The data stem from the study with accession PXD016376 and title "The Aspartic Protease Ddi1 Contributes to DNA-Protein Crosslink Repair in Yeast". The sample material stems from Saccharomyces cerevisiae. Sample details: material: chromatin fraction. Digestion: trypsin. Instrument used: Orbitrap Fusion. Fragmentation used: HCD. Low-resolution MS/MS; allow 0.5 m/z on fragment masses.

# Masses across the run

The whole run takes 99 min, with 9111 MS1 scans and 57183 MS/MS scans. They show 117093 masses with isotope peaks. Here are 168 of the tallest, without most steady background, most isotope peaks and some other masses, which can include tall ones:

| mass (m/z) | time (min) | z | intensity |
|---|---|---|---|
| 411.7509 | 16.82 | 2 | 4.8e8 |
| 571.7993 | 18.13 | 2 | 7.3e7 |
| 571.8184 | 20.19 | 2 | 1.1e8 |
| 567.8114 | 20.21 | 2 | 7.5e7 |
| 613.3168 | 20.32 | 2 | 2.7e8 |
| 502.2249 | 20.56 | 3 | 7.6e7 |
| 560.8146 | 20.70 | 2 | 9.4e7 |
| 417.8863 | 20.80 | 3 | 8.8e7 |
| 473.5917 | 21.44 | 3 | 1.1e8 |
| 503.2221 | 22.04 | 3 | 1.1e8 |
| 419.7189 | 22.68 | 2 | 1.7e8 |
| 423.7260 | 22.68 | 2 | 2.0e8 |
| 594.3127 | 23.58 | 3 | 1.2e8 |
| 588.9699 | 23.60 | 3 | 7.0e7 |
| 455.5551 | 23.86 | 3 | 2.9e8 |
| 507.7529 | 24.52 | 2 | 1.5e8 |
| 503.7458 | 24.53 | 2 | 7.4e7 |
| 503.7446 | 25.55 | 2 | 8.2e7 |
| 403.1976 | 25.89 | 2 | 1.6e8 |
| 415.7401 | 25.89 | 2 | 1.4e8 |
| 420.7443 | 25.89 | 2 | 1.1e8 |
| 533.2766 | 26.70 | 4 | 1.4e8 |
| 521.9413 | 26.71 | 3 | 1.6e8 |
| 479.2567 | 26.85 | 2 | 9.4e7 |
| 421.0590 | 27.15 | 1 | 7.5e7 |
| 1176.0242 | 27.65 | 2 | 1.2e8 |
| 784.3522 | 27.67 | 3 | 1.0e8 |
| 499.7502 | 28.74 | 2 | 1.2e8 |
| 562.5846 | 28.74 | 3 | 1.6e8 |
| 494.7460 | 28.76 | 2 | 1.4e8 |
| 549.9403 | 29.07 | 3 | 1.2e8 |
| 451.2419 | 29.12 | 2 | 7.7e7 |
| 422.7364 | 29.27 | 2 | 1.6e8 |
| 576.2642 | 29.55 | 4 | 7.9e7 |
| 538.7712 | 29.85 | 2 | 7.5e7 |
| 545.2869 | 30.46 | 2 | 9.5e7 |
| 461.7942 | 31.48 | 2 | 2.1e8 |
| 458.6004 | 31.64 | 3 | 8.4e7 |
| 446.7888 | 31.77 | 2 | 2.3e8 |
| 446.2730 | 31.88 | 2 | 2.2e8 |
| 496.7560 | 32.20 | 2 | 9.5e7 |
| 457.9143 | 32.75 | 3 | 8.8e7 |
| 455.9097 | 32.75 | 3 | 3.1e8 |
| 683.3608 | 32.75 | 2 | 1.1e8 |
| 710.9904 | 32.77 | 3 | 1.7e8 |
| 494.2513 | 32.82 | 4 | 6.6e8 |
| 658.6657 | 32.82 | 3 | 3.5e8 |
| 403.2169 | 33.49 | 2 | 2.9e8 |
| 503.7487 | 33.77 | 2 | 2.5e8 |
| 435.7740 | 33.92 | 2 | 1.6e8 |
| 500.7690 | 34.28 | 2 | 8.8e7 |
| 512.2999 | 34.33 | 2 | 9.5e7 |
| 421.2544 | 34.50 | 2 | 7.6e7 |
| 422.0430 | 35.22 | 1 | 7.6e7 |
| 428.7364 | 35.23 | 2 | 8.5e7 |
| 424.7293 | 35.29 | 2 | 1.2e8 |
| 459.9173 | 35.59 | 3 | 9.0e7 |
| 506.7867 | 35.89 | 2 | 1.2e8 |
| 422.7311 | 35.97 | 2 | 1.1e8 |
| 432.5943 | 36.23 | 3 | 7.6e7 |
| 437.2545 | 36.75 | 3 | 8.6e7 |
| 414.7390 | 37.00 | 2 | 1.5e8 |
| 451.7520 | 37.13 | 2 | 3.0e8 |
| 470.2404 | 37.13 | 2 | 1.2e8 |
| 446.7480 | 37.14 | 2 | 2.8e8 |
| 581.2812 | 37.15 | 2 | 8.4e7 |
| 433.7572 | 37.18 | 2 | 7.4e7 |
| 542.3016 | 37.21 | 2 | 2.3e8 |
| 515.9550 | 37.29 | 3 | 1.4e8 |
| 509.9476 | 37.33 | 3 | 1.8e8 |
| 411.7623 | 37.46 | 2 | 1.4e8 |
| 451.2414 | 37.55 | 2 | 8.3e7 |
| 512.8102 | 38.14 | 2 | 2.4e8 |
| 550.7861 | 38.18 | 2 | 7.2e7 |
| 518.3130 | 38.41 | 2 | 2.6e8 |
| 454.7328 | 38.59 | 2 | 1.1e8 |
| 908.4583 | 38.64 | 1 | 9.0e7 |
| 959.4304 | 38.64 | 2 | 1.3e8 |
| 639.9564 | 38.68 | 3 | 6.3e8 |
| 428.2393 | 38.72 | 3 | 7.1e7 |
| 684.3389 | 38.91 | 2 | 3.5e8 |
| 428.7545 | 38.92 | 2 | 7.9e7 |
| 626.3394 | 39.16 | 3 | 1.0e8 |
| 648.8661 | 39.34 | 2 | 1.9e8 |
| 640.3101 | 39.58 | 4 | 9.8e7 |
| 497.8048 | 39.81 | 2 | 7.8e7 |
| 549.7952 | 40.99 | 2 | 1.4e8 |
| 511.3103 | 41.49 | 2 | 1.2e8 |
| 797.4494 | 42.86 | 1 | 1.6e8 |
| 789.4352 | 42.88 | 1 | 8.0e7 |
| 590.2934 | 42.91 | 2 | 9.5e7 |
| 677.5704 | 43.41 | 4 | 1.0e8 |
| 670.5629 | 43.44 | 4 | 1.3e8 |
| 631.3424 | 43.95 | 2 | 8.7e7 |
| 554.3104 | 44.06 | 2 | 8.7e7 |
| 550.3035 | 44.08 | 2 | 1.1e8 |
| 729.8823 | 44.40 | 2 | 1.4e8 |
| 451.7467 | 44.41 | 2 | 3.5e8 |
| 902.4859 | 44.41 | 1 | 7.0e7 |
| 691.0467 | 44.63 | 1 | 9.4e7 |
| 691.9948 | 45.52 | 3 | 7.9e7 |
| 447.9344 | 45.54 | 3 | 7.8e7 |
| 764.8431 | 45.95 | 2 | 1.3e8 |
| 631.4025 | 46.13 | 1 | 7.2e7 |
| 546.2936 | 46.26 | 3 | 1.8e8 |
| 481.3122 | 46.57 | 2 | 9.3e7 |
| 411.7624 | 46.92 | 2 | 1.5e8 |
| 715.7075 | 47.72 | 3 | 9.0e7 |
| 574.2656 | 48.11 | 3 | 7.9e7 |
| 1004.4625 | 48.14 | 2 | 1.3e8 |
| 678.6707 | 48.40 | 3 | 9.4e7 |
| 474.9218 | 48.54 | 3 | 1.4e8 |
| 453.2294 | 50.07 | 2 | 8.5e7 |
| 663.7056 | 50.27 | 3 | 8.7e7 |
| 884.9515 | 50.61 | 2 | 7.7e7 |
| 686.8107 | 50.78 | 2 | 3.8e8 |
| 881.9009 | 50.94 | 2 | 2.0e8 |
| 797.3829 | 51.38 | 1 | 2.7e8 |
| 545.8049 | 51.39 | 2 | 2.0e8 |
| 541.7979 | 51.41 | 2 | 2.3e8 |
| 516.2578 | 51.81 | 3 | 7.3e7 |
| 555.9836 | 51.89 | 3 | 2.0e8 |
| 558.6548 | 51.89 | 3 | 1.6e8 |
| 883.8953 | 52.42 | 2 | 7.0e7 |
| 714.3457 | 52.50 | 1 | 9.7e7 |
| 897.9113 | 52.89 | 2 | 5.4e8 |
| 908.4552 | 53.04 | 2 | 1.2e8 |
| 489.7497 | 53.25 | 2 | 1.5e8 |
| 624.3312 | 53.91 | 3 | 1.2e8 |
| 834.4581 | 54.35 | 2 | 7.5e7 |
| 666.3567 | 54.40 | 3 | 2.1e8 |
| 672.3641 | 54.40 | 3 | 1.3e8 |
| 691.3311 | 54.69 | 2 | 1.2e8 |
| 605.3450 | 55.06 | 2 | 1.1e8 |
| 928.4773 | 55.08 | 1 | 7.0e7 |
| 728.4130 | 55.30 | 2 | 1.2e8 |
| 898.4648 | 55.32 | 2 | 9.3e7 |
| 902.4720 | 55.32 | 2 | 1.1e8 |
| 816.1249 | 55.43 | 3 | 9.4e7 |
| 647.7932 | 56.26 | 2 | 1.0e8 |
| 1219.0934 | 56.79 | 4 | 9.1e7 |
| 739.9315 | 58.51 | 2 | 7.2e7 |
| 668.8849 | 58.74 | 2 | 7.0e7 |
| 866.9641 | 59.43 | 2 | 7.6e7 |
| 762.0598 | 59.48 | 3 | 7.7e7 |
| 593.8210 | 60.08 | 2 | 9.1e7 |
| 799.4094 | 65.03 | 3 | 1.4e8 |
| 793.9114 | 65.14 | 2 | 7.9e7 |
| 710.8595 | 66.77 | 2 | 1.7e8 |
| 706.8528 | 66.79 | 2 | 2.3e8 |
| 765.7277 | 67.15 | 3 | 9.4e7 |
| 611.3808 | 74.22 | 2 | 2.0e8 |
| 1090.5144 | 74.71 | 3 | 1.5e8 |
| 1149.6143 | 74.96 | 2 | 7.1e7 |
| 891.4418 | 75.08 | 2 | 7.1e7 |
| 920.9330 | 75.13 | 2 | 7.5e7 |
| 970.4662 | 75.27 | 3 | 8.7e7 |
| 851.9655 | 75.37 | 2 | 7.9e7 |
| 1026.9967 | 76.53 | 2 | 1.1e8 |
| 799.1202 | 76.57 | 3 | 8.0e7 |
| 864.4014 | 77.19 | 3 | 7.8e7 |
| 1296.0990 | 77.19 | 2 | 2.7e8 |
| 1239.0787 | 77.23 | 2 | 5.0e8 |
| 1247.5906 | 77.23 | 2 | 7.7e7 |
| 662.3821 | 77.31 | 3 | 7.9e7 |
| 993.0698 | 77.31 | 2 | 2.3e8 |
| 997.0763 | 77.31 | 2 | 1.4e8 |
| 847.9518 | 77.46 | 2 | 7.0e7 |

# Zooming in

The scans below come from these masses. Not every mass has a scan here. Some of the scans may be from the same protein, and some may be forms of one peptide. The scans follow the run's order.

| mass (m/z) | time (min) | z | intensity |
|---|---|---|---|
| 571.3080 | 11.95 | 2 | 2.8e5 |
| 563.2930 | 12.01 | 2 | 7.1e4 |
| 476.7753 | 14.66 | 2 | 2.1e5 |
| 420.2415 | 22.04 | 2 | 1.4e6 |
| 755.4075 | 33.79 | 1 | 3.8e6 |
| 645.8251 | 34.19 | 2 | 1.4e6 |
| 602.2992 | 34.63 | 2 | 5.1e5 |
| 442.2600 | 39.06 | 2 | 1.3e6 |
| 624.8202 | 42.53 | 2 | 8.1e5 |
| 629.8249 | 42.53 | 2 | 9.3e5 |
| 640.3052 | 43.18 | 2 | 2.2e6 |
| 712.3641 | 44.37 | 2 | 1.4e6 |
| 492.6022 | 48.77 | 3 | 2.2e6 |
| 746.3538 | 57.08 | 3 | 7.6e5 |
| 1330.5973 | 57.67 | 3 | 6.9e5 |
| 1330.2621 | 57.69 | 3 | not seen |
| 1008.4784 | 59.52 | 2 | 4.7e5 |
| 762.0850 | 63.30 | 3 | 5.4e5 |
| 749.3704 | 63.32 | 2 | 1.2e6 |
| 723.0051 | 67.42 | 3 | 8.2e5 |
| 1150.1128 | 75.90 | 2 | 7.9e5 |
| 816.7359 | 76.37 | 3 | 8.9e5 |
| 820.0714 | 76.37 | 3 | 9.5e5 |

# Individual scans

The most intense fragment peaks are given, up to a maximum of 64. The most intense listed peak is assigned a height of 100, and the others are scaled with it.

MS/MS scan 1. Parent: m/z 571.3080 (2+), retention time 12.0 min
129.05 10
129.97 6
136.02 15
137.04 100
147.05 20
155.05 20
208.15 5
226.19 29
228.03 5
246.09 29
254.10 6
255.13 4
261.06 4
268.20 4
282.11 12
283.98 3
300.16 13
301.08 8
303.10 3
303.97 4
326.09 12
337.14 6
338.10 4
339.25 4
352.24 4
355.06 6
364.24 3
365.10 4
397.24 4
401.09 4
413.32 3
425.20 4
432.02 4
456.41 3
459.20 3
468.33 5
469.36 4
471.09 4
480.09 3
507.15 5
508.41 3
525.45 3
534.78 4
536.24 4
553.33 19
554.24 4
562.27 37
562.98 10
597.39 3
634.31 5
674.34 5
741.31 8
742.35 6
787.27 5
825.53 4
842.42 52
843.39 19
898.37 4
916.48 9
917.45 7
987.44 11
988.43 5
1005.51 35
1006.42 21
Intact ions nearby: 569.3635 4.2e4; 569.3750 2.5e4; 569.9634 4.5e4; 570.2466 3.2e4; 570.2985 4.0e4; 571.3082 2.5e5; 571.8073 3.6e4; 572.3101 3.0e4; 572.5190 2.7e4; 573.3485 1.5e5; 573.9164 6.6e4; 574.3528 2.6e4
Matched peaks:
y1 155.05
y2 226.19
y3 355.06
y4 468.33
y5 597.39
y7 741.31
y8 842.42
y9 1005.51
b2 300.16
b6 674.34
b8 916.48
b9 987.44
y1-H2O 137.04
y2-H2O 208.15
y3-H2O 337.14
b2-H2O 282.11
b8-H2O 898.37
parent-H2O(2+) 562.27
imm. Y 136.02
y8 isotope 843.39
y9 isotope 1006.42
Possible identities:
- K(+8)YTGSELEAK(+8): very high
From: Uncharacterized mitochondrial outer membrane protein YPR098C (YPR098C, Q06089)

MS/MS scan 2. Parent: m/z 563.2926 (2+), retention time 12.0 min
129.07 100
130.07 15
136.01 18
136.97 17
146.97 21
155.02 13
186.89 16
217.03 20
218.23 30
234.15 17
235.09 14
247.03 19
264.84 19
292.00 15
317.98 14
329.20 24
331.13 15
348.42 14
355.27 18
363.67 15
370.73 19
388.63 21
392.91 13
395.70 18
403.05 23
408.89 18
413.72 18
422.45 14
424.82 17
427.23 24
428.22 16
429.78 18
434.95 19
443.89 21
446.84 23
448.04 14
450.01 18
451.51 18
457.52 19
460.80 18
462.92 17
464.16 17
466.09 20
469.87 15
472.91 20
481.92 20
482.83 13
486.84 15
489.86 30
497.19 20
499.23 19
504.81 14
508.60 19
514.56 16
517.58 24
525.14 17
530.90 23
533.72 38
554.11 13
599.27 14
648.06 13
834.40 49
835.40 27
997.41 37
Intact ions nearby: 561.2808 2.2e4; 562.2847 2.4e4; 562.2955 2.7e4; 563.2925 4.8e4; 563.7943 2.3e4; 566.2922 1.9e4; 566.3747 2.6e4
Matched peaks:
y1 146.97
y2 218.23
y8 834.40
y9 997.41
y9(2+) 499.23
b2 292.00
b4 450.01
y1-H2O 129.07
parent-H2O(2+) 554.11
imm. Y 136.01
y8 isotope 835.40
Possible identities:
- KYTGSELEAK: very high
From: Uncharacterized mitochondrial outer membrane protein YPR098C (YPR098C, Q06089)

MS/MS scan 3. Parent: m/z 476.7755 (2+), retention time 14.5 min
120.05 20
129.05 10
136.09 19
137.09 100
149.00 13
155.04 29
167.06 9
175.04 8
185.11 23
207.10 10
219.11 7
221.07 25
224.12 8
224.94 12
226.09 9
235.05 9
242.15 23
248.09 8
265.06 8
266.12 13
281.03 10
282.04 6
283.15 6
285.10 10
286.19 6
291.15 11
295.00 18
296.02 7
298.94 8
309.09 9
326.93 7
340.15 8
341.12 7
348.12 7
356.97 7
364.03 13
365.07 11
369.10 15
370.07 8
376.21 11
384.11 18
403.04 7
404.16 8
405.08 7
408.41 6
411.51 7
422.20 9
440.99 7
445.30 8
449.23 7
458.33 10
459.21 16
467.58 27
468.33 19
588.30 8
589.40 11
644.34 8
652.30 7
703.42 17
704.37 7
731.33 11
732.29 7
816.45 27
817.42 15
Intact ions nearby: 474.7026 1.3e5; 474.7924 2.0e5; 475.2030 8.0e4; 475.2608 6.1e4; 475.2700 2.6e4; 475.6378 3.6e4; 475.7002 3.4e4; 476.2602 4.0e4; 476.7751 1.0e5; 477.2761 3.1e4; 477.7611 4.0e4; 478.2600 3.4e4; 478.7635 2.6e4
Matched peaks:
y1 155.04
y3 384.11
y5 644.34
y7 816.45
b3 309.09
b4 422.20
y1-H2O 137.09
y2-H2O 265.06
b3-H2O 291.15
b4-H2O 404.16
b6-H2O 652.30
a3 281.03
y2-NH3 or y4(2+) 266.12
parent-H2O(2+) 467.58
imm. F 120.05
y7 isotope 817.42
Possible identities:
- K(+8)GDIFTQK(+8): very high
From: ARF guanine-nucleotide exchange factor 2 (GEA2, P39993)

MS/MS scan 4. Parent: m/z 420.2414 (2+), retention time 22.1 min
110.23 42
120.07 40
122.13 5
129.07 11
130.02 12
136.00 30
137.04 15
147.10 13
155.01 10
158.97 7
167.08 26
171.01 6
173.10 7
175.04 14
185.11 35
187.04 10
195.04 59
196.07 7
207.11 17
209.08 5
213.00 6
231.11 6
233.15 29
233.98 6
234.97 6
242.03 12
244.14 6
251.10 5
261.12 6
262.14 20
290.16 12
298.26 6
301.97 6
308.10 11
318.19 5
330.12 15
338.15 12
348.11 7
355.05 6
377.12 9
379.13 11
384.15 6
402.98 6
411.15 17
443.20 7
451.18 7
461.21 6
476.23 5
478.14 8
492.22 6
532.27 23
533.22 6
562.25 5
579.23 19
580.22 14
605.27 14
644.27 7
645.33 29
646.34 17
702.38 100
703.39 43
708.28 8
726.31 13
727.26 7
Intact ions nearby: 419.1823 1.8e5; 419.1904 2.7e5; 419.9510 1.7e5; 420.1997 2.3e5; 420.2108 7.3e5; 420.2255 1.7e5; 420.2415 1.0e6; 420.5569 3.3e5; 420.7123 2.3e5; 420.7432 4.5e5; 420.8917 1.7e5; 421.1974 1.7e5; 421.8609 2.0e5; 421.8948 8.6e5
Matched peaks:
y1 185.11
y2 348.11
y3 461.21
y4 532.27
y5 645.33
y6 702.38
b2 195.04
b3 308.10
b4 379.13
b5 492.22
y2-H2O 330.12
y3-H2O 443.20
b3-H2O 290.16
a2 or y1-H2O 167.08
parent-H2O(2+) 411.15
imm. Y 136.00
y4 isotope 533.22
y6 isotope 703.39
Possible identities:
- HGLALYR(+10): very high
From: Elongator complex protein 1 (IKI3, Q06706)

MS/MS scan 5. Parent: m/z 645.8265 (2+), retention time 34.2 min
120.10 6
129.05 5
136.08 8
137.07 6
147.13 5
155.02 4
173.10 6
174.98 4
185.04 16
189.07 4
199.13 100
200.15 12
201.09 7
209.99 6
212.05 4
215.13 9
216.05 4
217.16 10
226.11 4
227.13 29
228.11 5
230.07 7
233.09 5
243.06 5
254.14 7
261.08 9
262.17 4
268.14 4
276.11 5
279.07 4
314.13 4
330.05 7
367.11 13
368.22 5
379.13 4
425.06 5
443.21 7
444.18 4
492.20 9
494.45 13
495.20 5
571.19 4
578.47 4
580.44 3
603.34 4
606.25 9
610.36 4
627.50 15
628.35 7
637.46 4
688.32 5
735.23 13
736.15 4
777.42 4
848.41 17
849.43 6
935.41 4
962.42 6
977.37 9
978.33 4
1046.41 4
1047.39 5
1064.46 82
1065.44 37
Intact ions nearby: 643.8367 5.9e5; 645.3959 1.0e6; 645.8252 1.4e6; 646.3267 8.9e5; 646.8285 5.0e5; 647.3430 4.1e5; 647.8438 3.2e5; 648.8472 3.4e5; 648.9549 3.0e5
Matched peaks:
y1 147.13
y2 276.11
y4 492.20
y5 606.25
y6 735.23
y7 848.41
y8 977.37
y9 1064.46
b2 227.13
b3 314.13
b4 443.21
y1-H2O 129.05
y9-H2O 1046.41
y9-NH3 1047.39
a2 199.13
y6 isotope 736.15
y7 isotope 849.43
y8 isotope 978.33
y9 isotope 1065.44
Possible identities:
- LISELENSEEK: very high
From: Elongator complex protein 1 (IKI3, Q06706)

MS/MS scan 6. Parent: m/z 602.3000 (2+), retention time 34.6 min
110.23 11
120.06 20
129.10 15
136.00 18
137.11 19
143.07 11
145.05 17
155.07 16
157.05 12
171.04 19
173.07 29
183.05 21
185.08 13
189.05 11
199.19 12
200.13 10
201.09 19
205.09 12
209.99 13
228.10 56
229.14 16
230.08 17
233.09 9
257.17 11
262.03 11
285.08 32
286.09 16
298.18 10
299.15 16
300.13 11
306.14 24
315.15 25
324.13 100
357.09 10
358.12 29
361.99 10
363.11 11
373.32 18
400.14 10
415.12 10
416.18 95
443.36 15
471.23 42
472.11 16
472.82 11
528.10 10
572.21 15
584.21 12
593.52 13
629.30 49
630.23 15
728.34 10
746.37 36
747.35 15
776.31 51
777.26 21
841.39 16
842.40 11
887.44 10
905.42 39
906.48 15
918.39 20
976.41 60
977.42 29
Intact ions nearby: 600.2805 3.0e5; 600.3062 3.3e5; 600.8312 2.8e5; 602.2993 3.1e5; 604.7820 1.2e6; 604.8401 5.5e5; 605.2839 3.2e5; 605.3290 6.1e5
Matched peaks:
y1 155.07
y2 315.15
y3 416.18
y5 572.21
y6 629.30
y7 776.31
y8 905.42
y9 976.41
b2 129.10
b3 228.10
b4 299.15
y1-H2O 137.11
y8-H2O 887.44
a5 400.14
parent-H2O(2+) 593.52
imm. F 120.06
y6 isotope 630.23
y7 isotope 777.26
y8 isotope 906.48
y9 isotope 977.42
Possible identities:
- GAVAEFGGVTC(cam)K(+8): very high
From: Diphthine--ammonia ligase (DPH6, Q12429)

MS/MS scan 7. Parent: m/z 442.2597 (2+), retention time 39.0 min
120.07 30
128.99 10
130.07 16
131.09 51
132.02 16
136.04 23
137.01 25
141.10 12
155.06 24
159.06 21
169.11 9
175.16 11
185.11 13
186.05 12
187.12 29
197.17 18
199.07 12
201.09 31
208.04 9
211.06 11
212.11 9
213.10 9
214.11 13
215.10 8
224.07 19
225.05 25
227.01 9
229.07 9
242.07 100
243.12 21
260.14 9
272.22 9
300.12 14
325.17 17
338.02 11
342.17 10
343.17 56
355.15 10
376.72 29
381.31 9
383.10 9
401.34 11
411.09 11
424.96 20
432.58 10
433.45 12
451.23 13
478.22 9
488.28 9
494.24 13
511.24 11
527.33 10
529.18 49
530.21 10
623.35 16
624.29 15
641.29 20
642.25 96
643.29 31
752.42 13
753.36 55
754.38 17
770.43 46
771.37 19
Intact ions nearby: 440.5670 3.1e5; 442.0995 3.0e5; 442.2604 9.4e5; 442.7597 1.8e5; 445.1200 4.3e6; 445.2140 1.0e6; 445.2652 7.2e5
Matched peaks:
y1 155.06
y3 343.17
y4 529.18
y5 642.25
y6 770.43
b3 355.15
y1-H2O 137.01
y3-H2O 325.17
y4-H2O 511.24
y6-NH3 753.36
a2 214.11
b2-H2O or y2-H2O 224.07
b2-NH3 or y2-NH3 225.05
y2 or b2 242.07
parent-H2O(2+) 433.45
imm. W 159.06
y4 isotope 530.21
y5 isotope 643.29
y6-NH3 isotope 754.38
y6 isotope 771.37
Possible identities:
- IQLWTSK(+8): very high
From: Elongator complex protein 1 (IKI3, Q06706)

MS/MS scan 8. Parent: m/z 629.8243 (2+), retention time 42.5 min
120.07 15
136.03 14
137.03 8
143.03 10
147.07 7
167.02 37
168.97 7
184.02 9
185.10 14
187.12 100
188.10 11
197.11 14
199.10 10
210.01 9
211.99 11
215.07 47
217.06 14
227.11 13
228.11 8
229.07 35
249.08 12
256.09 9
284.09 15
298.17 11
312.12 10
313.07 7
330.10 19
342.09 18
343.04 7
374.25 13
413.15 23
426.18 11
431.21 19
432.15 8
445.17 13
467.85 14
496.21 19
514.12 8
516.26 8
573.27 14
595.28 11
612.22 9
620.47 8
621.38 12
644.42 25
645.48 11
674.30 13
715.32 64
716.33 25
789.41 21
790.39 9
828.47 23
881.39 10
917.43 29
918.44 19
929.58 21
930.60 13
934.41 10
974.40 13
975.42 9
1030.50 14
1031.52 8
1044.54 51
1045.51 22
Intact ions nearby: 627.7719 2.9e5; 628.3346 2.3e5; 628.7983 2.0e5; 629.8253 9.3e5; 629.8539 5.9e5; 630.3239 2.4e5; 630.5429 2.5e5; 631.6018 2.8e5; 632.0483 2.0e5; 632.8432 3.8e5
Matched peaks:
y1 185.10
y3 426.18
y4 573.27
y5 674.30
y6 789.41
y7 917.43
y8 1030.50
b2 229.07
b3 342.09
y1-H2O 167.02
b2-NH3 211.99
imm. F 120.07
y6 isotope 790.39
y7 isotope 918.44
y8 isotope 1031.52
Possible identities:
- NNIQDTFLQR(+10): very high
From: Outer spore wall protein 7 (OSW7, P43611)

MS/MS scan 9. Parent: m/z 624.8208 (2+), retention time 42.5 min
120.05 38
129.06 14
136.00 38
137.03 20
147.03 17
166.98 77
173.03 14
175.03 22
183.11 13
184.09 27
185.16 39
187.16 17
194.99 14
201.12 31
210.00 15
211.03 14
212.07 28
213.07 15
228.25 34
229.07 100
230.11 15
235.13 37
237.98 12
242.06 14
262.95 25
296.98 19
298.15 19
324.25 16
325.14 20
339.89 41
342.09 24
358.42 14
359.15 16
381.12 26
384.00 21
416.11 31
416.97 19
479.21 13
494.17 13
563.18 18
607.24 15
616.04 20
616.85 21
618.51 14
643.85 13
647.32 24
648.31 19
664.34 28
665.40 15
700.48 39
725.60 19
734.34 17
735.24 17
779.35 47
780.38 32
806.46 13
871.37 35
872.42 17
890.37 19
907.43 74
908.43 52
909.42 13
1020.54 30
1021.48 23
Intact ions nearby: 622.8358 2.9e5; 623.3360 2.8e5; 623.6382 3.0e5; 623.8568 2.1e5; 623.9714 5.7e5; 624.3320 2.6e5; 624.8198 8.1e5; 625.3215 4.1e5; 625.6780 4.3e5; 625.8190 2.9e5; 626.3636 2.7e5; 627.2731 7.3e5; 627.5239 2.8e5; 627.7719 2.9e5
Compared with scan 8, the neutral mass is about 10.01 Da lighter. Shared peaks include that scan's b2 and b3. Shifted by that mass: scan 8's y1 to 175.03, y3 to 416.11, y4 to 563.18, y5 to 664.34, y6 to 779.35.
Matched peaks:
y1 175.03
y3 416.11
y4 563.18
y5 664.34
y6 779.35
y7 907.43
y8 1020.54
b2 229.07
b3 342.09
y5-NH3 647.32
y7-NH3 890.37
b2-NH3 212.07
b3-NH3 325.14
a2 201.12
parent-H2O(2+) 616.04
imm. F 120.05
y5 isotope 665.40
y7 isotope 908.43
y8 isotope 1021.48
Possible identities:
- NNIQDTFLQR: very high
From: Outer spore wall protein 7 (OSW7, P43611)

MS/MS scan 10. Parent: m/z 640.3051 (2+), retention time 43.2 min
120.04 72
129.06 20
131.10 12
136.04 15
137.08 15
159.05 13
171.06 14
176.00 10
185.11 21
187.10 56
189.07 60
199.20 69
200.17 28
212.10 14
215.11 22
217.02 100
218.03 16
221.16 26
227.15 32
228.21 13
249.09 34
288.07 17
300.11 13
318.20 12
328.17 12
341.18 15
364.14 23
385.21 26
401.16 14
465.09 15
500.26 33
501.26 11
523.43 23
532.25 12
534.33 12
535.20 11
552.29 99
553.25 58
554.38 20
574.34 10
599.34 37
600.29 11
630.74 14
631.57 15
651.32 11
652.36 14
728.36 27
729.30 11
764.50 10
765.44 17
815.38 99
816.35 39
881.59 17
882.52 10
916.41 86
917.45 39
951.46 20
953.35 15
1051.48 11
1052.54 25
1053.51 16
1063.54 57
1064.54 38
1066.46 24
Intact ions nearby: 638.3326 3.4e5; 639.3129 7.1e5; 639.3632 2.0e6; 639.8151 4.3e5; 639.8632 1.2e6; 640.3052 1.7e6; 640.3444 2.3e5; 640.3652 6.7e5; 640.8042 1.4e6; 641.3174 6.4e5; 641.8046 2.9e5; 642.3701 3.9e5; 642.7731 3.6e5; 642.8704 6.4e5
Matched peaks:
y1 185.11
y3 385.21
y4 500.26
y5 599.34
y5(2+) 300.11
y6 728.36
y7 815.38
y8 916.41
y9 1063.54
y9(2+) 532.25
b2 217.02
b3 364.14
b4 465.09
b5 552.29
a2 189.07
parent-H2O(2+) 631.57
imm. F 120.04
y4 isotope 501.26
y5 isotope 600.29
y6 isotope 729.30
y7 isotope 816.35
y8 isotope 917.45
y9 isotope 1064.54
Possible identities:
- SEFTSEVDSLR(+10): very high
From: Elongator complex protein 1 (IKI3, Q06706)

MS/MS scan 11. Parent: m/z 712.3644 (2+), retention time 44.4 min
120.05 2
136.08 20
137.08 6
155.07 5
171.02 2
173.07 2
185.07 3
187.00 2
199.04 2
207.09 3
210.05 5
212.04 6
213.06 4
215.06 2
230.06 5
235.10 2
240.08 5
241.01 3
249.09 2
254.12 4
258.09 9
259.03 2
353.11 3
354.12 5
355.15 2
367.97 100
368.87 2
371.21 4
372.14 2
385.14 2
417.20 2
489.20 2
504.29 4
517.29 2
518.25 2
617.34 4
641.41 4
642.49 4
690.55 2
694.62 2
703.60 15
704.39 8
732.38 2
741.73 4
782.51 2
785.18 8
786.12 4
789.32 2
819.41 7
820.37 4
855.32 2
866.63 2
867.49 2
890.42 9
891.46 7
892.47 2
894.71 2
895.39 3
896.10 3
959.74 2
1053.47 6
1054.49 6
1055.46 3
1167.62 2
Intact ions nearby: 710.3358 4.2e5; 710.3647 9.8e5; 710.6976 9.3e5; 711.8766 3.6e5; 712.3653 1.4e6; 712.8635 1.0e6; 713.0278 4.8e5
Matched peaks:
y1 155.07
y2 254.12
y3 417.20
y4 504.29
y5 617.34
y7 819.41
y8 890.42
y9 1053.47
b2 258.09
b3 371.21
b2-H2O 240.08
b3-H2O 353.11
b3-NH3 354.12
b7-H2O 789.32
a2 230.06
parent-H2O(2+) 703.60
imm. Y 136.08
b3-NH3 isotope 355.15
y7 isotope 820.37
y8 isotope 891.46
Possible identities:
- QELYASDISYVK(+8): very high
From: Elongator complex protein 1 (IKI3, Q06706)

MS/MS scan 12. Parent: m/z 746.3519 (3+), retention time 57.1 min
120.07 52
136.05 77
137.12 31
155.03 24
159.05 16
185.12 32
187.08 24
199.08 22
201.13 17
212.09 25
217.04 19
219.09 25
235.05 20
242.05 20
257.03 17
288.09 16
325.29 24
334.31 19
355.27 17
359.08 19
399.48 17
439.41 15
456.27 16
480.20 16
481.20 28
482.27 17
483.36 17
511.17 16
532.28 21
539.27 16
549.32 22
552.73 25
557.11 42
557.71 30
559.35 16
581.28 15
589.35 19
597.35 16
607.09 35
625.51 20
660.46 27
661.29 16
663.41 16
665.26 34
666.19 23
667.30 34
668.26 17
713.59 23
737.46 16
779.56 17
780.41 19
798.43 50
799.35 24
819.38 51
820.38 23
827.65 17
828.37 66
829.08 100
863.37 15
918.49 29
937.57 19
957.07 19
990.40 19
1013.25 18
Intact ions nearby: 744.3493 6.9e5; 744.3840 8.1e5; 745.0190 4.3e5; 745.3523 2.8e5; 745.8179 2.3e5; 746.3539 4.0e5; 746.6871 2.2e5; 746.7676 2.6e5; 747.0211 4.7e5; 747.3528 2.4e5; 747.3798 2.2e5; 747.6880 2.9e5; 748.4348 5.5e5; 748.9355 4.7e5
Matched peaks:
y1 155.03
y2 212.09
y3 325.29
y4 456.27
y7 819.38
y8 918.49
b5 539.27
b6 667.30
b6(2+) 334.31
b7 798.43
b8(2+) 481.20
b10(2+) 589.35
b12(2+) 660.46
b17(2+) 957.07
imm. Y 136.05
b6 isotope 668.26
b7 isotope 799.35
y7 isotope 820.38
Possible identities:
- HLSSNQMYTDAAVAYEMLGK(+8): very high
From: Elongator complex protein 1 (IKI3, Q06706)

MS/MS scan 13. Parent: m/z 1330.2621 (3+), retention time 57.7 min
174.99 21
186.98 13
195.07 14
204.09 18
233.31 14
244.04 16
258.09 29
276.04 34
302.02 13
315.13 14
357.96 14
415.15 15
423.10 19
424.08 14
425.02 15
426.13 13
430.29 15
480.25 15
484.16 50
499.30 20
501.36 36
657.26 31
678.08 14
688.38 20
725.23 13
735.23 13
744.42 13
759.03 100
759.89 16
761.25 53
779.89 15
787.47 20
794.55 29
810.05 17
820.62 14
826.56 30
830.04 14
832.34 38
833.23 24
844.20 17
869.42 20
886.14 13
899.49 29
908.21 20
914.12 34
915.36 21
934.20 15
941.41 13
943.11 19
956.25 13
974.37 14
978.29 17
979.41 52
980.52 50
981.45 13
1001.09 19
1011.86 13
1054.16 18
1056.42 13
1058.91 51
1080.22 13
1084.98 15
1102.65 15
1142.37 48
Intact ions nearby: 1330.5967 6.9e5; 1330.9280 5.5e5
Matched peaks:
y1 174.99
y2 276.04
y3 423.10
y5 657.26
y13(2+) 759.03
b2 258.09
b6 761.25
b7 832.34
b8 979.41
b17(2+) 1001.09
b18(2+) 1058.91
b4-NH3 484.16
b7 isotope 833.23
Possible identities:
- KEENPYAFYGQETEQADDVSVAPSETSTQESFFTR as its M+1 isotope: very high
From: Elongator complex protein 1 (IKI3, Q06706)

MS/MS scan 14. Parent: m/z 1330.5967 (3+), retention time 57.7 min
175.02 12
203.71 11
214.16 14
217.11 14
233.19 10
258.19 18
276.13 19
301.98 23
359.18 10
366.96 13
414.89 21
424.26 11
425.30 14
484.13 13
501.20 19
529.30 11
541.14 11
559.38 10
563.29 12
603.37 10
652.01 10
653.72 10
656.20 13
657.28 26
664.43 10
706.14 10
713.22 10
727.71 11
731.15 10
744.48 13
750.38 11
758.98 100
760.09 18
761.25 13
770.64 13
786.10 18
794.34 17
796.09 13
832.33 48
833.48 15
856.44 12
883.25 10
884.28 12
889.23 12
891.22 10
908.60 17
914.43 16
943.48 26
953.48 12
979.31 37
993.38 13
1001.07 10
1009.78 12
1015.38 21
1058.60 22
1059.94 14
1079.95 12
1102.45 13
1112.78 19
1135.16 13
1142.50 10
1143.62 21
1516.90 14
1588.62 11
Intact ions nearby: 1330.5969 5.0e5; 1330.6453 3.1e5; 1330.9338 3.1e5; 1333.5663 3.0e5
Matched peaks:
y1 175.02
y2 276.13
y5 657.28
y7 914.43
y8 1015.38
y9 1102.45
y13(2+) 758.98
y14(2+) 794.34
b2 258.19
b4 501.20
b7 832.33
b8 979.31
b9 1142.50
b11(2+) 664.43
b16(2+) 943.48
b17(2+) 1001.07
b18(2+) 1058.60
b4-NH3 484.13
a3 359.18
b7 isotope 833.48
Possible identities:
- KEENPYAFYGQETEQADDVSVAPSETSTQESFFTR as its M+2 isotope: very high
From: Elongator complex protein 1 (IKI3, Q06706)

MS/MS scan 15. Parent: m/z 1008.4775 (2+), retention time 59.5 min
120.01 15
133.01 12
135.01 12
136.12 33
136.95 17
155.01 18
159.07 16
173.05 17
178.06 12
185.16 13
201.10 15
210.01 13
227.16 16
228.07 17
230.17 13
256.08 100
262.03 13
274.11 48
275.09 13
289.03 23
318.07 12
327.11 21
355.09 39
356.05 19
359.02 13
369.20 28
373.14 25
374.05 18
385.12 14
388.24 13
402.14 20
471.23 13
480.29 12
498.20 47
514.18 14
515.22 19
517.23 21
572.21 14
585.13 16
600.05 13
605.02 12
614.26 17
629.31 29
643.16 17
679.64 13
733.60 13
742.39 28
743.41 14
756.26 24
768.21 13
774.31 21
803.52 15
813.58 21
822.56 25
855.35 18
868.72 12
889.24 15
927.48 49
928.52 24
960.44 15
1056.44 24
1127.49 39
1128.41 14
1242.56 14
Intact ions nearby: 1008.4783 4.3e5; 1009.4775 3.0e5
Matched peaks:
y3 369.20
y4 498.20
y5 629.31
y6 742.39
y8 927.48
y9 1056.44
y10 1127.49
y11 1242.56
y14(2+) 822.56
b2 173.05
b3 274.11
b4 373.14
b7 774.31
b8 889.24
b9 960.44
y4-H2O 480.29
b4-H2O 355.09
b5-H2O 515.22
b6-H2O 643.16
b7-H2O 756.26
b2-H2O or y1 155.01
y2 or b3-H2O 256.08
y6 isotope 743.41
y8 isotope 928.52
Possible identities:
- DGTVC(cam)QLDAEGQLMEITK(+8): very high
From: Elongator complex protein 1 (IKI3, Q06706)

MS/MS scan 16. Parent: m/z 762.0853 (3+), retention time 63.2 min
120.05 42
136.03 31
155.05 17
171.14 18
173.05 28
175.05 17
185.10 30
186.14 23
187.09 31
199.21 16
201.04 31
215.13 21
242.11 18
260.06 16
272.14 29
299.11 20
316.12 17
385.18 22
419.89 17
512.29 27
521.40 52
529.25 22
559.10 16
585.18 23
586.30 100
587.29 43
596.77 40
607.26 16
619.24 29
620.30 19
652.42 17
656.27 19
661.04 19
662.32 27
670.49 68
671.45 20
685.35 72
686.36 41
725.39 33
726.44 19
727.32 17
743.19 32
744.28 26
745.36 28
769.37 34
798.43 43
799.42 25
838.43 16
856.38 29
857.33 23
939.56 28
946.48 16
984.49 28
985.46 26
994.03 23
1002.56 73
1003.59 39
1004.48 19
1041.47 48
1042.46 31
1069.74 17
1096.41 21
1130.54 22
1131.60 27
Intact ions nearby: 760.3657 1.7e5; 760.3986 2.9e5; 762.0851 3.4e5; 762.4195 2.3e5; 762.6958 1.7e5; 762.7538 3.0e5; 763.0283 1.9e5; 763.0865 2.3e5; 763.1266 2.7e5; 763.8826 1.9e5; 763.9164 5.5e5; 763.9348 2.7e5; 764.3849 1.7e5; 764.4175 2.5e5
Matched peaks:
y1 175.05
y5 529.25
y6 586.30
y7 685.35
y8 798.43
y10 1002.56
y11 1130.54
b2(2+) 136.03
b5 585.18
b6 656.27
b8 856.38
b9 984.49
b10 1041.47
b10(2+) 521.40
b13(2+) 670.49
b8-H2O 838.43
a2 242.11
y3 or b3 385.18
imm. F 120.05
y6 isotope 587.29
y7 isotope 686.36
y8 isotope 799.42
y10 isotope 1003.59
b10 isotope 1042.46
Possible identities:
- RIDAEASIQGLQGFIVGGSPIR: very high
From: Negative growth regulatory protein NGR1 (NGR1, P32831)

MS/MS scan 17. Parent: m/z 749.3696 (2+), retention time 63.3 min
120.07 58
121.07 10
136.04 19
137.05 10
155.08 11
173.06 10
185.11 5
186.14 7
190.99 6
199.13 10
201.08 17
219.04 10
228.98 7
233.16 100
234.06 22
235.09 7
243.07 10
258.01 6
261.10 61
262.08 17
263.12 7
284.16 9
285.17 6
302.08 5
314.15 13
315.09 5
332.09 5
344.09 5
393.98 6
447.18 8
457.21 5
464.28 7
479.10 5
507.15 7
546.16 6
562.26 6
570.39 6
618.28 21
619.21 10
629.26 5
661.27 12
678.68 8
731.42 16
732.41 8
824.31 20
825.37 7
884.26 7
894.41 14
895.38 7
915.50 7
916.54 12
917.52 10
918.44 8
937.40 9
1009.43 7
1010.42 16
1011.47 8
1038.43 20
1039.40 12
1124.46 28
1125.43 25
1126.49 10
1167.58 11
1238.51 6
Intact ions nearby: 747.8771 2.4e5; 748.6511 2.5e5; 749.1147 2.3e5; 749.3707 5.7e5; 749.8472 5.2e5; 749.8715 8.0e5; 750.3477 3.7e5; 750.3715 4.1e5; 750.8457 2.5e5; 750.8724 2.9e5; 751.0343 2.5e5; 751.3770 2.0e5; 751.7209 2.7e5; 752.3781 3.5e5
Matched peaks:
y1 155.08
y2 284.16
y3 447.18
y5 618.28
y6 731.42
y7 894.41
y8 1009.43
y9 1124.46
b2 261.10
b8 937.40
b2-H2O 243.07
a2 233.16
imm. Y 136.04
y5 isotope 619.21
y6 isotope 732.41
y7 isotope 895.38
Possible identities:
- FLIDDYLGNYEK(+8): very high
From: Elongator complex protein 1 (IKI3, Q06706)

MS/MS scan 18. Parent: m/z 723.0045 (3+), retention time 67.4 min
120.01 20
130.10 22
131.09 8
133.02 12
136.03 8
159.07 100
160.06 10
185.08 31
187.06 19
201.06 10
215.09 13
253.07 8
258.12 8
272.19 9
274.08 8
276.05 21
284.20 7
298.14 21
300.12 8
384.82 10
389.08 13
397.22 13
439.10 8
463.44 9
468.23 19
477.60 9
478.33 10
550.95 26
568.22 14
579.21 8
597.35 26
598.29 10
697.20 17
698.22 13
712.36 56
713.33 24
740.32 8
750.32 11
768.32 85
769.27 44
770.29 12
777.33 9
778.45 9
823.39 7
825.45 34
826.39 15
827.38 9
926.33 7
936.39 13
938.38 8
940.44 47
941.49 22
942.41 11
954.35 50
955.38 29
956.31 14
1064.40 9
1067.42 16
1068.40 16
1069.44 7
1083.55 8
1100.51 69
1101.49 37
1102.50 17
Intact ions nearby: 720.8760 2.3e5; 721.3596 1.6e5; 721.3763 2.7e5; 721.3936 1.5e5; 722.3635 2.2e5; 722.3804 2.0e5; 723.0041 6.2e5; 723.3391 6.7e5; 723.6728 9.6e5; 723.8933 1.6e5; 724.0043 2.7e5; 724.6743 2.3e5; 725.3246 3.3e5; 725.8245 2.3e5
Matched peaks:
y1 185.08
y2 298.14
y3 397.22
y4 468.23
y5 597.35
y6 712.36
y7 825.45
y8 940.44
y9 1100.51
y9(2+) 550.95
b2 253.07
b4 439.10
b5 568.22
b6 697.20
b7 768.32
b7(2+) 384.82
b8 954.35
b8(2+) 477.60
b9 1067.42
y5-H2O 579.21
y9-NH3 1083.55
b7-H2O 750.32
b8-H2O 936.39
a7 740.32
imm. W 159.07
y5 isotope 598.29
y6 isotope 713.33
b7 isotope 769.27
y7 isotope 826.39
y8 isotope 941.49
b8 isotope 955.38
y9 isotope 1101.49
Possible identities:
- HDSVEEAWLC(cam)DIDEAVIR(+10): very high
From: Spermidine synthase SPE3 (SPE3, Q12074)

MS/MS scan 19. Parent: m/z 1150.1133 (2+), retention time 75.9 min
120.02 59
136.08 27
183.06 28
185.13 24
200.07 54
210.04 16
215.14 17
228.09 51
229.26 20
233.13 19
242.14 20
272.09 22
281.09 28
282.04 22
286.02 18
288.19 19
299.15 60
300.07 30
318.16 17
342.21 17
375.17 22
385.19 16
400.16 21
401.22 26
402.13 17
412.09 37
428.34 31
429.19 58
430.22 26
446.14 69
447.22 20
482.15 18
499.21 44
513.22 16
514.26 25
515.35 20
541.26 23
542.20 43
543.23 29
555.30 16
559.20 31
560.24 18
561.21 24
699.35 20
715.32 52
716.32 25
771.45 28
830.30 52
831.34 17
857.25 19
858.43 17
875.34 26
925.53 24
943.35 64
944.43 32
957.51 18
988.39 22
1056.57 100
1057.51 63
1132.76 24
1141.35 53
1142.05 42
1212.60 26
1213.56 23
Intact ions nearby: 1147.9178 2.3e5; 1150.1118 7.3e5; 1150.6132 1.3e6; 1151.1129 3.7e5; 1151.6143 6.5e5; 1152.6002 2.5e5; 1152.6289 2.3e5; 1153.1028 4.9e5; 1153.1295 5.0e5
Matched peaks:
y1 185.13
y2 272.09
y3 385.19
y4 499.21
y6 715.32
y7 830.30
y8 943.35
y9 1056.57
y11 1212.60
b2 228.09
b3 299.15
b4 446.14
b5 559.20
b8 875.34
b9 988.39
y4-NH3 482.15
b2-H2O 210.04
b3-H2O 281.09
b4-NH3 429.19
b5-H2O 541.26
b5-NH3 542.20
b7-NH3 771.45
a2 200.07
parent-H2O(2+) 1141.35
parent-NH3(2+) 1142.05
imm. F 120.02
b4 isotope 447.22
y6 isotope 716.32
y7 isotope 831.34
y8 isotope 944.43
y9 isotope 1057.51
y11 isotope 1213.56
Possible identities:
- QVAFINDSIVGVLLDTDNLSR(+10): very high
From: Elongator complex protein 1 (IKI3, Q06706)

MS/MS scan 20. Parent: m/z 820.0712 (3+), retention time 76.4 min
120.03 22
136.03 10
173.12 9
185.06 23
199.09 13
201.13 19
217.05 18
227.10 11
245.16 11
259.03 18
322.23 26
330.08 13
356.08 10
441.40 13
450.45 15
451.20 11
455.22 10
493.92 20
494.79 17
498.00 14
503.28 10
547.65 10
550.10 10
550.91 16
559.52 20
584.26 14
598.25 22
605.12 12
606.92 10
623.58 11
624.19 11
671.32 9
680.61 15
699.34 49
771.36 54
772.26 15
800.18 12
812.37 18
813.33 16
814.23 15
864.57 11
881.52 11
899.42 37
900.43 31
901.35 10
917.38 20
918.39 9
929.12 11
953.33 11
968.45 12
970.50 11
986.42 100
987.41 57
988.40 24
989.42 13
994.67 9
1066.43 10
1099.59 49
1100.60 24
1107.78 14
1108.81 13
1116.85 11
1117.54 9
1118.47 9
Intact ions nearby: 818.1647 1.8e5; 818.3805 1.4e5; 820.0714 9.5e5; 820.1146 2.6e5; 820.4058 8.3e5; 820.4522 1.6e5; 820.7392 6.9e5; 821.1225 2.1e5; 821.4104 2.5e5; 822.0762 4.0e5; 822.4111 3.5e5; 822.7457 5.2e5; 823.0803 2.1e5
Matched peaks:
y1 185.06
y2 322.23
y3 451.20
y4 598.25
y5 699.34
y6 812.37
y7 899.42
y8 986.42
y8(2+) 493.92
y9 1099.59
y10(2+) 606.92
y15(2+) 864.57
y16(2+) 929.12
y19(2+) 1107.78
b2 245.16
b4 503.28
b8 917.38
b10 1117.54
b10(2+) 559.52
b11(2+) 624.19
b12(2+) 680.61
y8-H2O 968.45
b2-H2O 227.10
b3-H2O 356.08
b5-H2O 584.26
a2 217.05
y11(2+) or b12-H2O(2+) 671.32
imm. F 120.03
b8 isotope 918.39
y8 isotope 987.41
y9 isotope 1100.60
Possible identities:
- FPEEVESVAEELISSLTFEHR(+10): very high
From: Elongator complex protein 1 (IKI3, Q06706)

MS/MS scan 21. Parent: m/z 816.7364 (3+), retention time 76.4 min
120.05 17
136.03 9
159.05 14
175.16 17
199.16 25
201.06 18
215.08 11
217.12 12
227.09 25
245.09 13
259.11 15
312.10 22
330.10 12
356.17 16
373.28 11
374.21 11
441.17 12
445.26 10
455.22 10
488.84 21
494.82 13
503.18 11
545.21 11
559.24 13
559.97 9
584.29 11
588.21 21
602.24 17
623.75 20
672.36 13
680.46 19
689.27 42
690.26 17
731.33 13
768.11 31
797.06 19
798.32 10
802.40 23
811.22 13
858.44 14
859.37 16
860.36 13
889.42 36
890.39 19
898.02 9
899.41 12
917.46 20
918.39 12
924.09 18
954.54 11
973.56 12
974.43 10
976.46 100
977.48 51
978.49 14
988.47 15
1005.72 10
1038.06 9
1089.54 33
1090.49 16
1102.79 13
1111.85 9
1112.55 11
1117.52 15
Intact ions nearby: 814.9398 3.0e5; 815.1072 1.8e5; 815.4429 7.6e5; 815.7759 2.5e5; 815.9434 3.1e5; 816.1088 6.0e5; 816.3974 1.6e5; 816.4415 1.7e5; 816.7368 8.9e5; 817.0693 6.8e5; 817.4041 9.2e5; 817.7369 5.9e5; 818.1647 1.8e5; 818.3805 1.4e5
Compared with scan 20, the neutral mass is about 10.00 Da lighter. The peaks in common include that scan's b2, b4, b8, b10, b10(2+), b11(2+) and b12(2+). Moved by the same mass: that scan's y1 to 175.16, y2 to 312.10, y3 to 441.17, y4 to 588.21, y5 to 689.27.
Matched peaks:
y1 175.16
y2 312.10
y3 441.17
y4 588.21
y5 689.27
y6 802.40
y7 889.42
y8 976.46
y8(2+) 488.84
y9 1089.54
y9(2+) 545.21
y15(2+) 859.37
y16(2+) 924.09
y17(2+) 973.56
y18(2+) 1038.06
y19(2+) 1102.79
y20(3+) 768.11
b2 245.09
b3 374.21
b4 503.18
b5 602.24
b6 731.33
b8 917.46
b9 988.47
b10 1117.52
b10(2+) 559.24
b11(2+) 623.75
b12(2+) 680.46
b2-H2O 227.09
b3-H2O 356.17
b5-H2O 584.29
b8-H2O 899.41
a2 217.12
imm. F 120.05
y5 isotope 690.26
y7 isotope 890.39
b8 isotope 918.39
y8 isotope 977.48
y9 isotope 1090.49
Possible identities:
- FPEEVESVAEELISSLTFEHR: very high
From: Elongator complex protein 1 (IKI3, Q06706)

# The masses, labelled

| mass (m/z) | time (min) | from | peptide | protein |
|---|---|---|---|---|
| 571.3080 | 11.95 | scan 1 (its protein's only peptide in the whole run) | K(+8)YTGSELEAK(+8) | YPR098C (rests on one peptide) |
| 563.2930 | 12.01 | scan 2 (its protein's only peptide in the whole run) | KYTGSELEAK | YPR098C (rests on one peptide) |
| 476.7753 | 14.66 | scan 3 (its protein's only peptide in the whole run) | K(+8)GDIFTQK(+8) | GEA2 (rests on one peptide) |
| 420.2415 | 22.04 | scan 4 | HGLALYR(+10) | IKI3 |
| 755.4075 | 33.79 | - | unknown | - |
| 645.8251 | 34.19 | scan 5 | LISELENSEEK | IKI3 |
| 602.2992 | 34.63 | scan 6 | GAVAEFGGVTC(cam)K(+8) | DPH6 |
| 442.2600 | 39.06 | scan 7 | IQLWTSK(+8) | IKI3 |
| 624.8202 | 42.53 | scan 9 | NNIQDTFLQR | OSW7 |
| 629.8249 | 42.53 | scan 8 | NNIQDTFLQR(+10) | OSW7 |
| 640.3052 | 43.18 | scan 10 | SEFTSEVDSLR(+10) | IKI3 |
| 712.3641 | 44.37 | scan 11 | QELYASDISYVK(+8) | IKI3 |
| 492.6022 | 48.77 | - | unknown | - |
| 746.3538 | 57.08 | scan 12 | HLSSNQMYTDAAVAYEMLGK(+8) | IKI3 |
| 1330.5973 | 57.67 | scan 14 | KEENPYAFYGQETEQADDVSVAPSETSTQESFFTR as its M+2 isotope | IKI3 |
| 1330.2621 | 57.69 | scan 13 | KEENPYAFYGQETEQADDVSVAPSETSTQESFFTR as its M+1 isotope | IKI3 |
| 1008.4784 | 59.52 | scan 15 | DGTVC(cam)QLDAEGQLMEITK(+8) | IKI3 |
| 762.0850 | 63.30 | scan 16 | RIDAEASIQGLQGFIVGGSPIR | NGR1 |
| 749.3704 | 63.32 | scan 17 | FLIDDYLGNYEK(+8) | IKI3 |
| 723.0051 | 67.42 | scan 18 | HDSVEEAWLC(cam)DIDEAVIR(+10) | SPE3 |
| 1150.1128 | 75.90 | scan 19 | QVAFINDSIVGVLLDTDNLSR(+10) | IKI3 |
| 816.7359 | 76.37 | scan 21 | FPEEVESVAEELISSLTFEHR | IKI3 |
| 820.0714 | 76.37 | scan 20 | FPEEVESVAEELISSLTFEHR(+10) | IKI3 |

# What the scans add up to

- Scans 4, 5, 7, 10, 11, 12, 13, 14, 15, 17, 19, 20 and 21: 11 peptides of Elongator complex protein 1 (IKI3, Q06706). These scans cover residues 377-383, 391-402, 521-552, 594-611, 898-908, 968-979, 1009-1015, 1031-1050, 1075-1095 and 1179-1213 of its 1349 residues.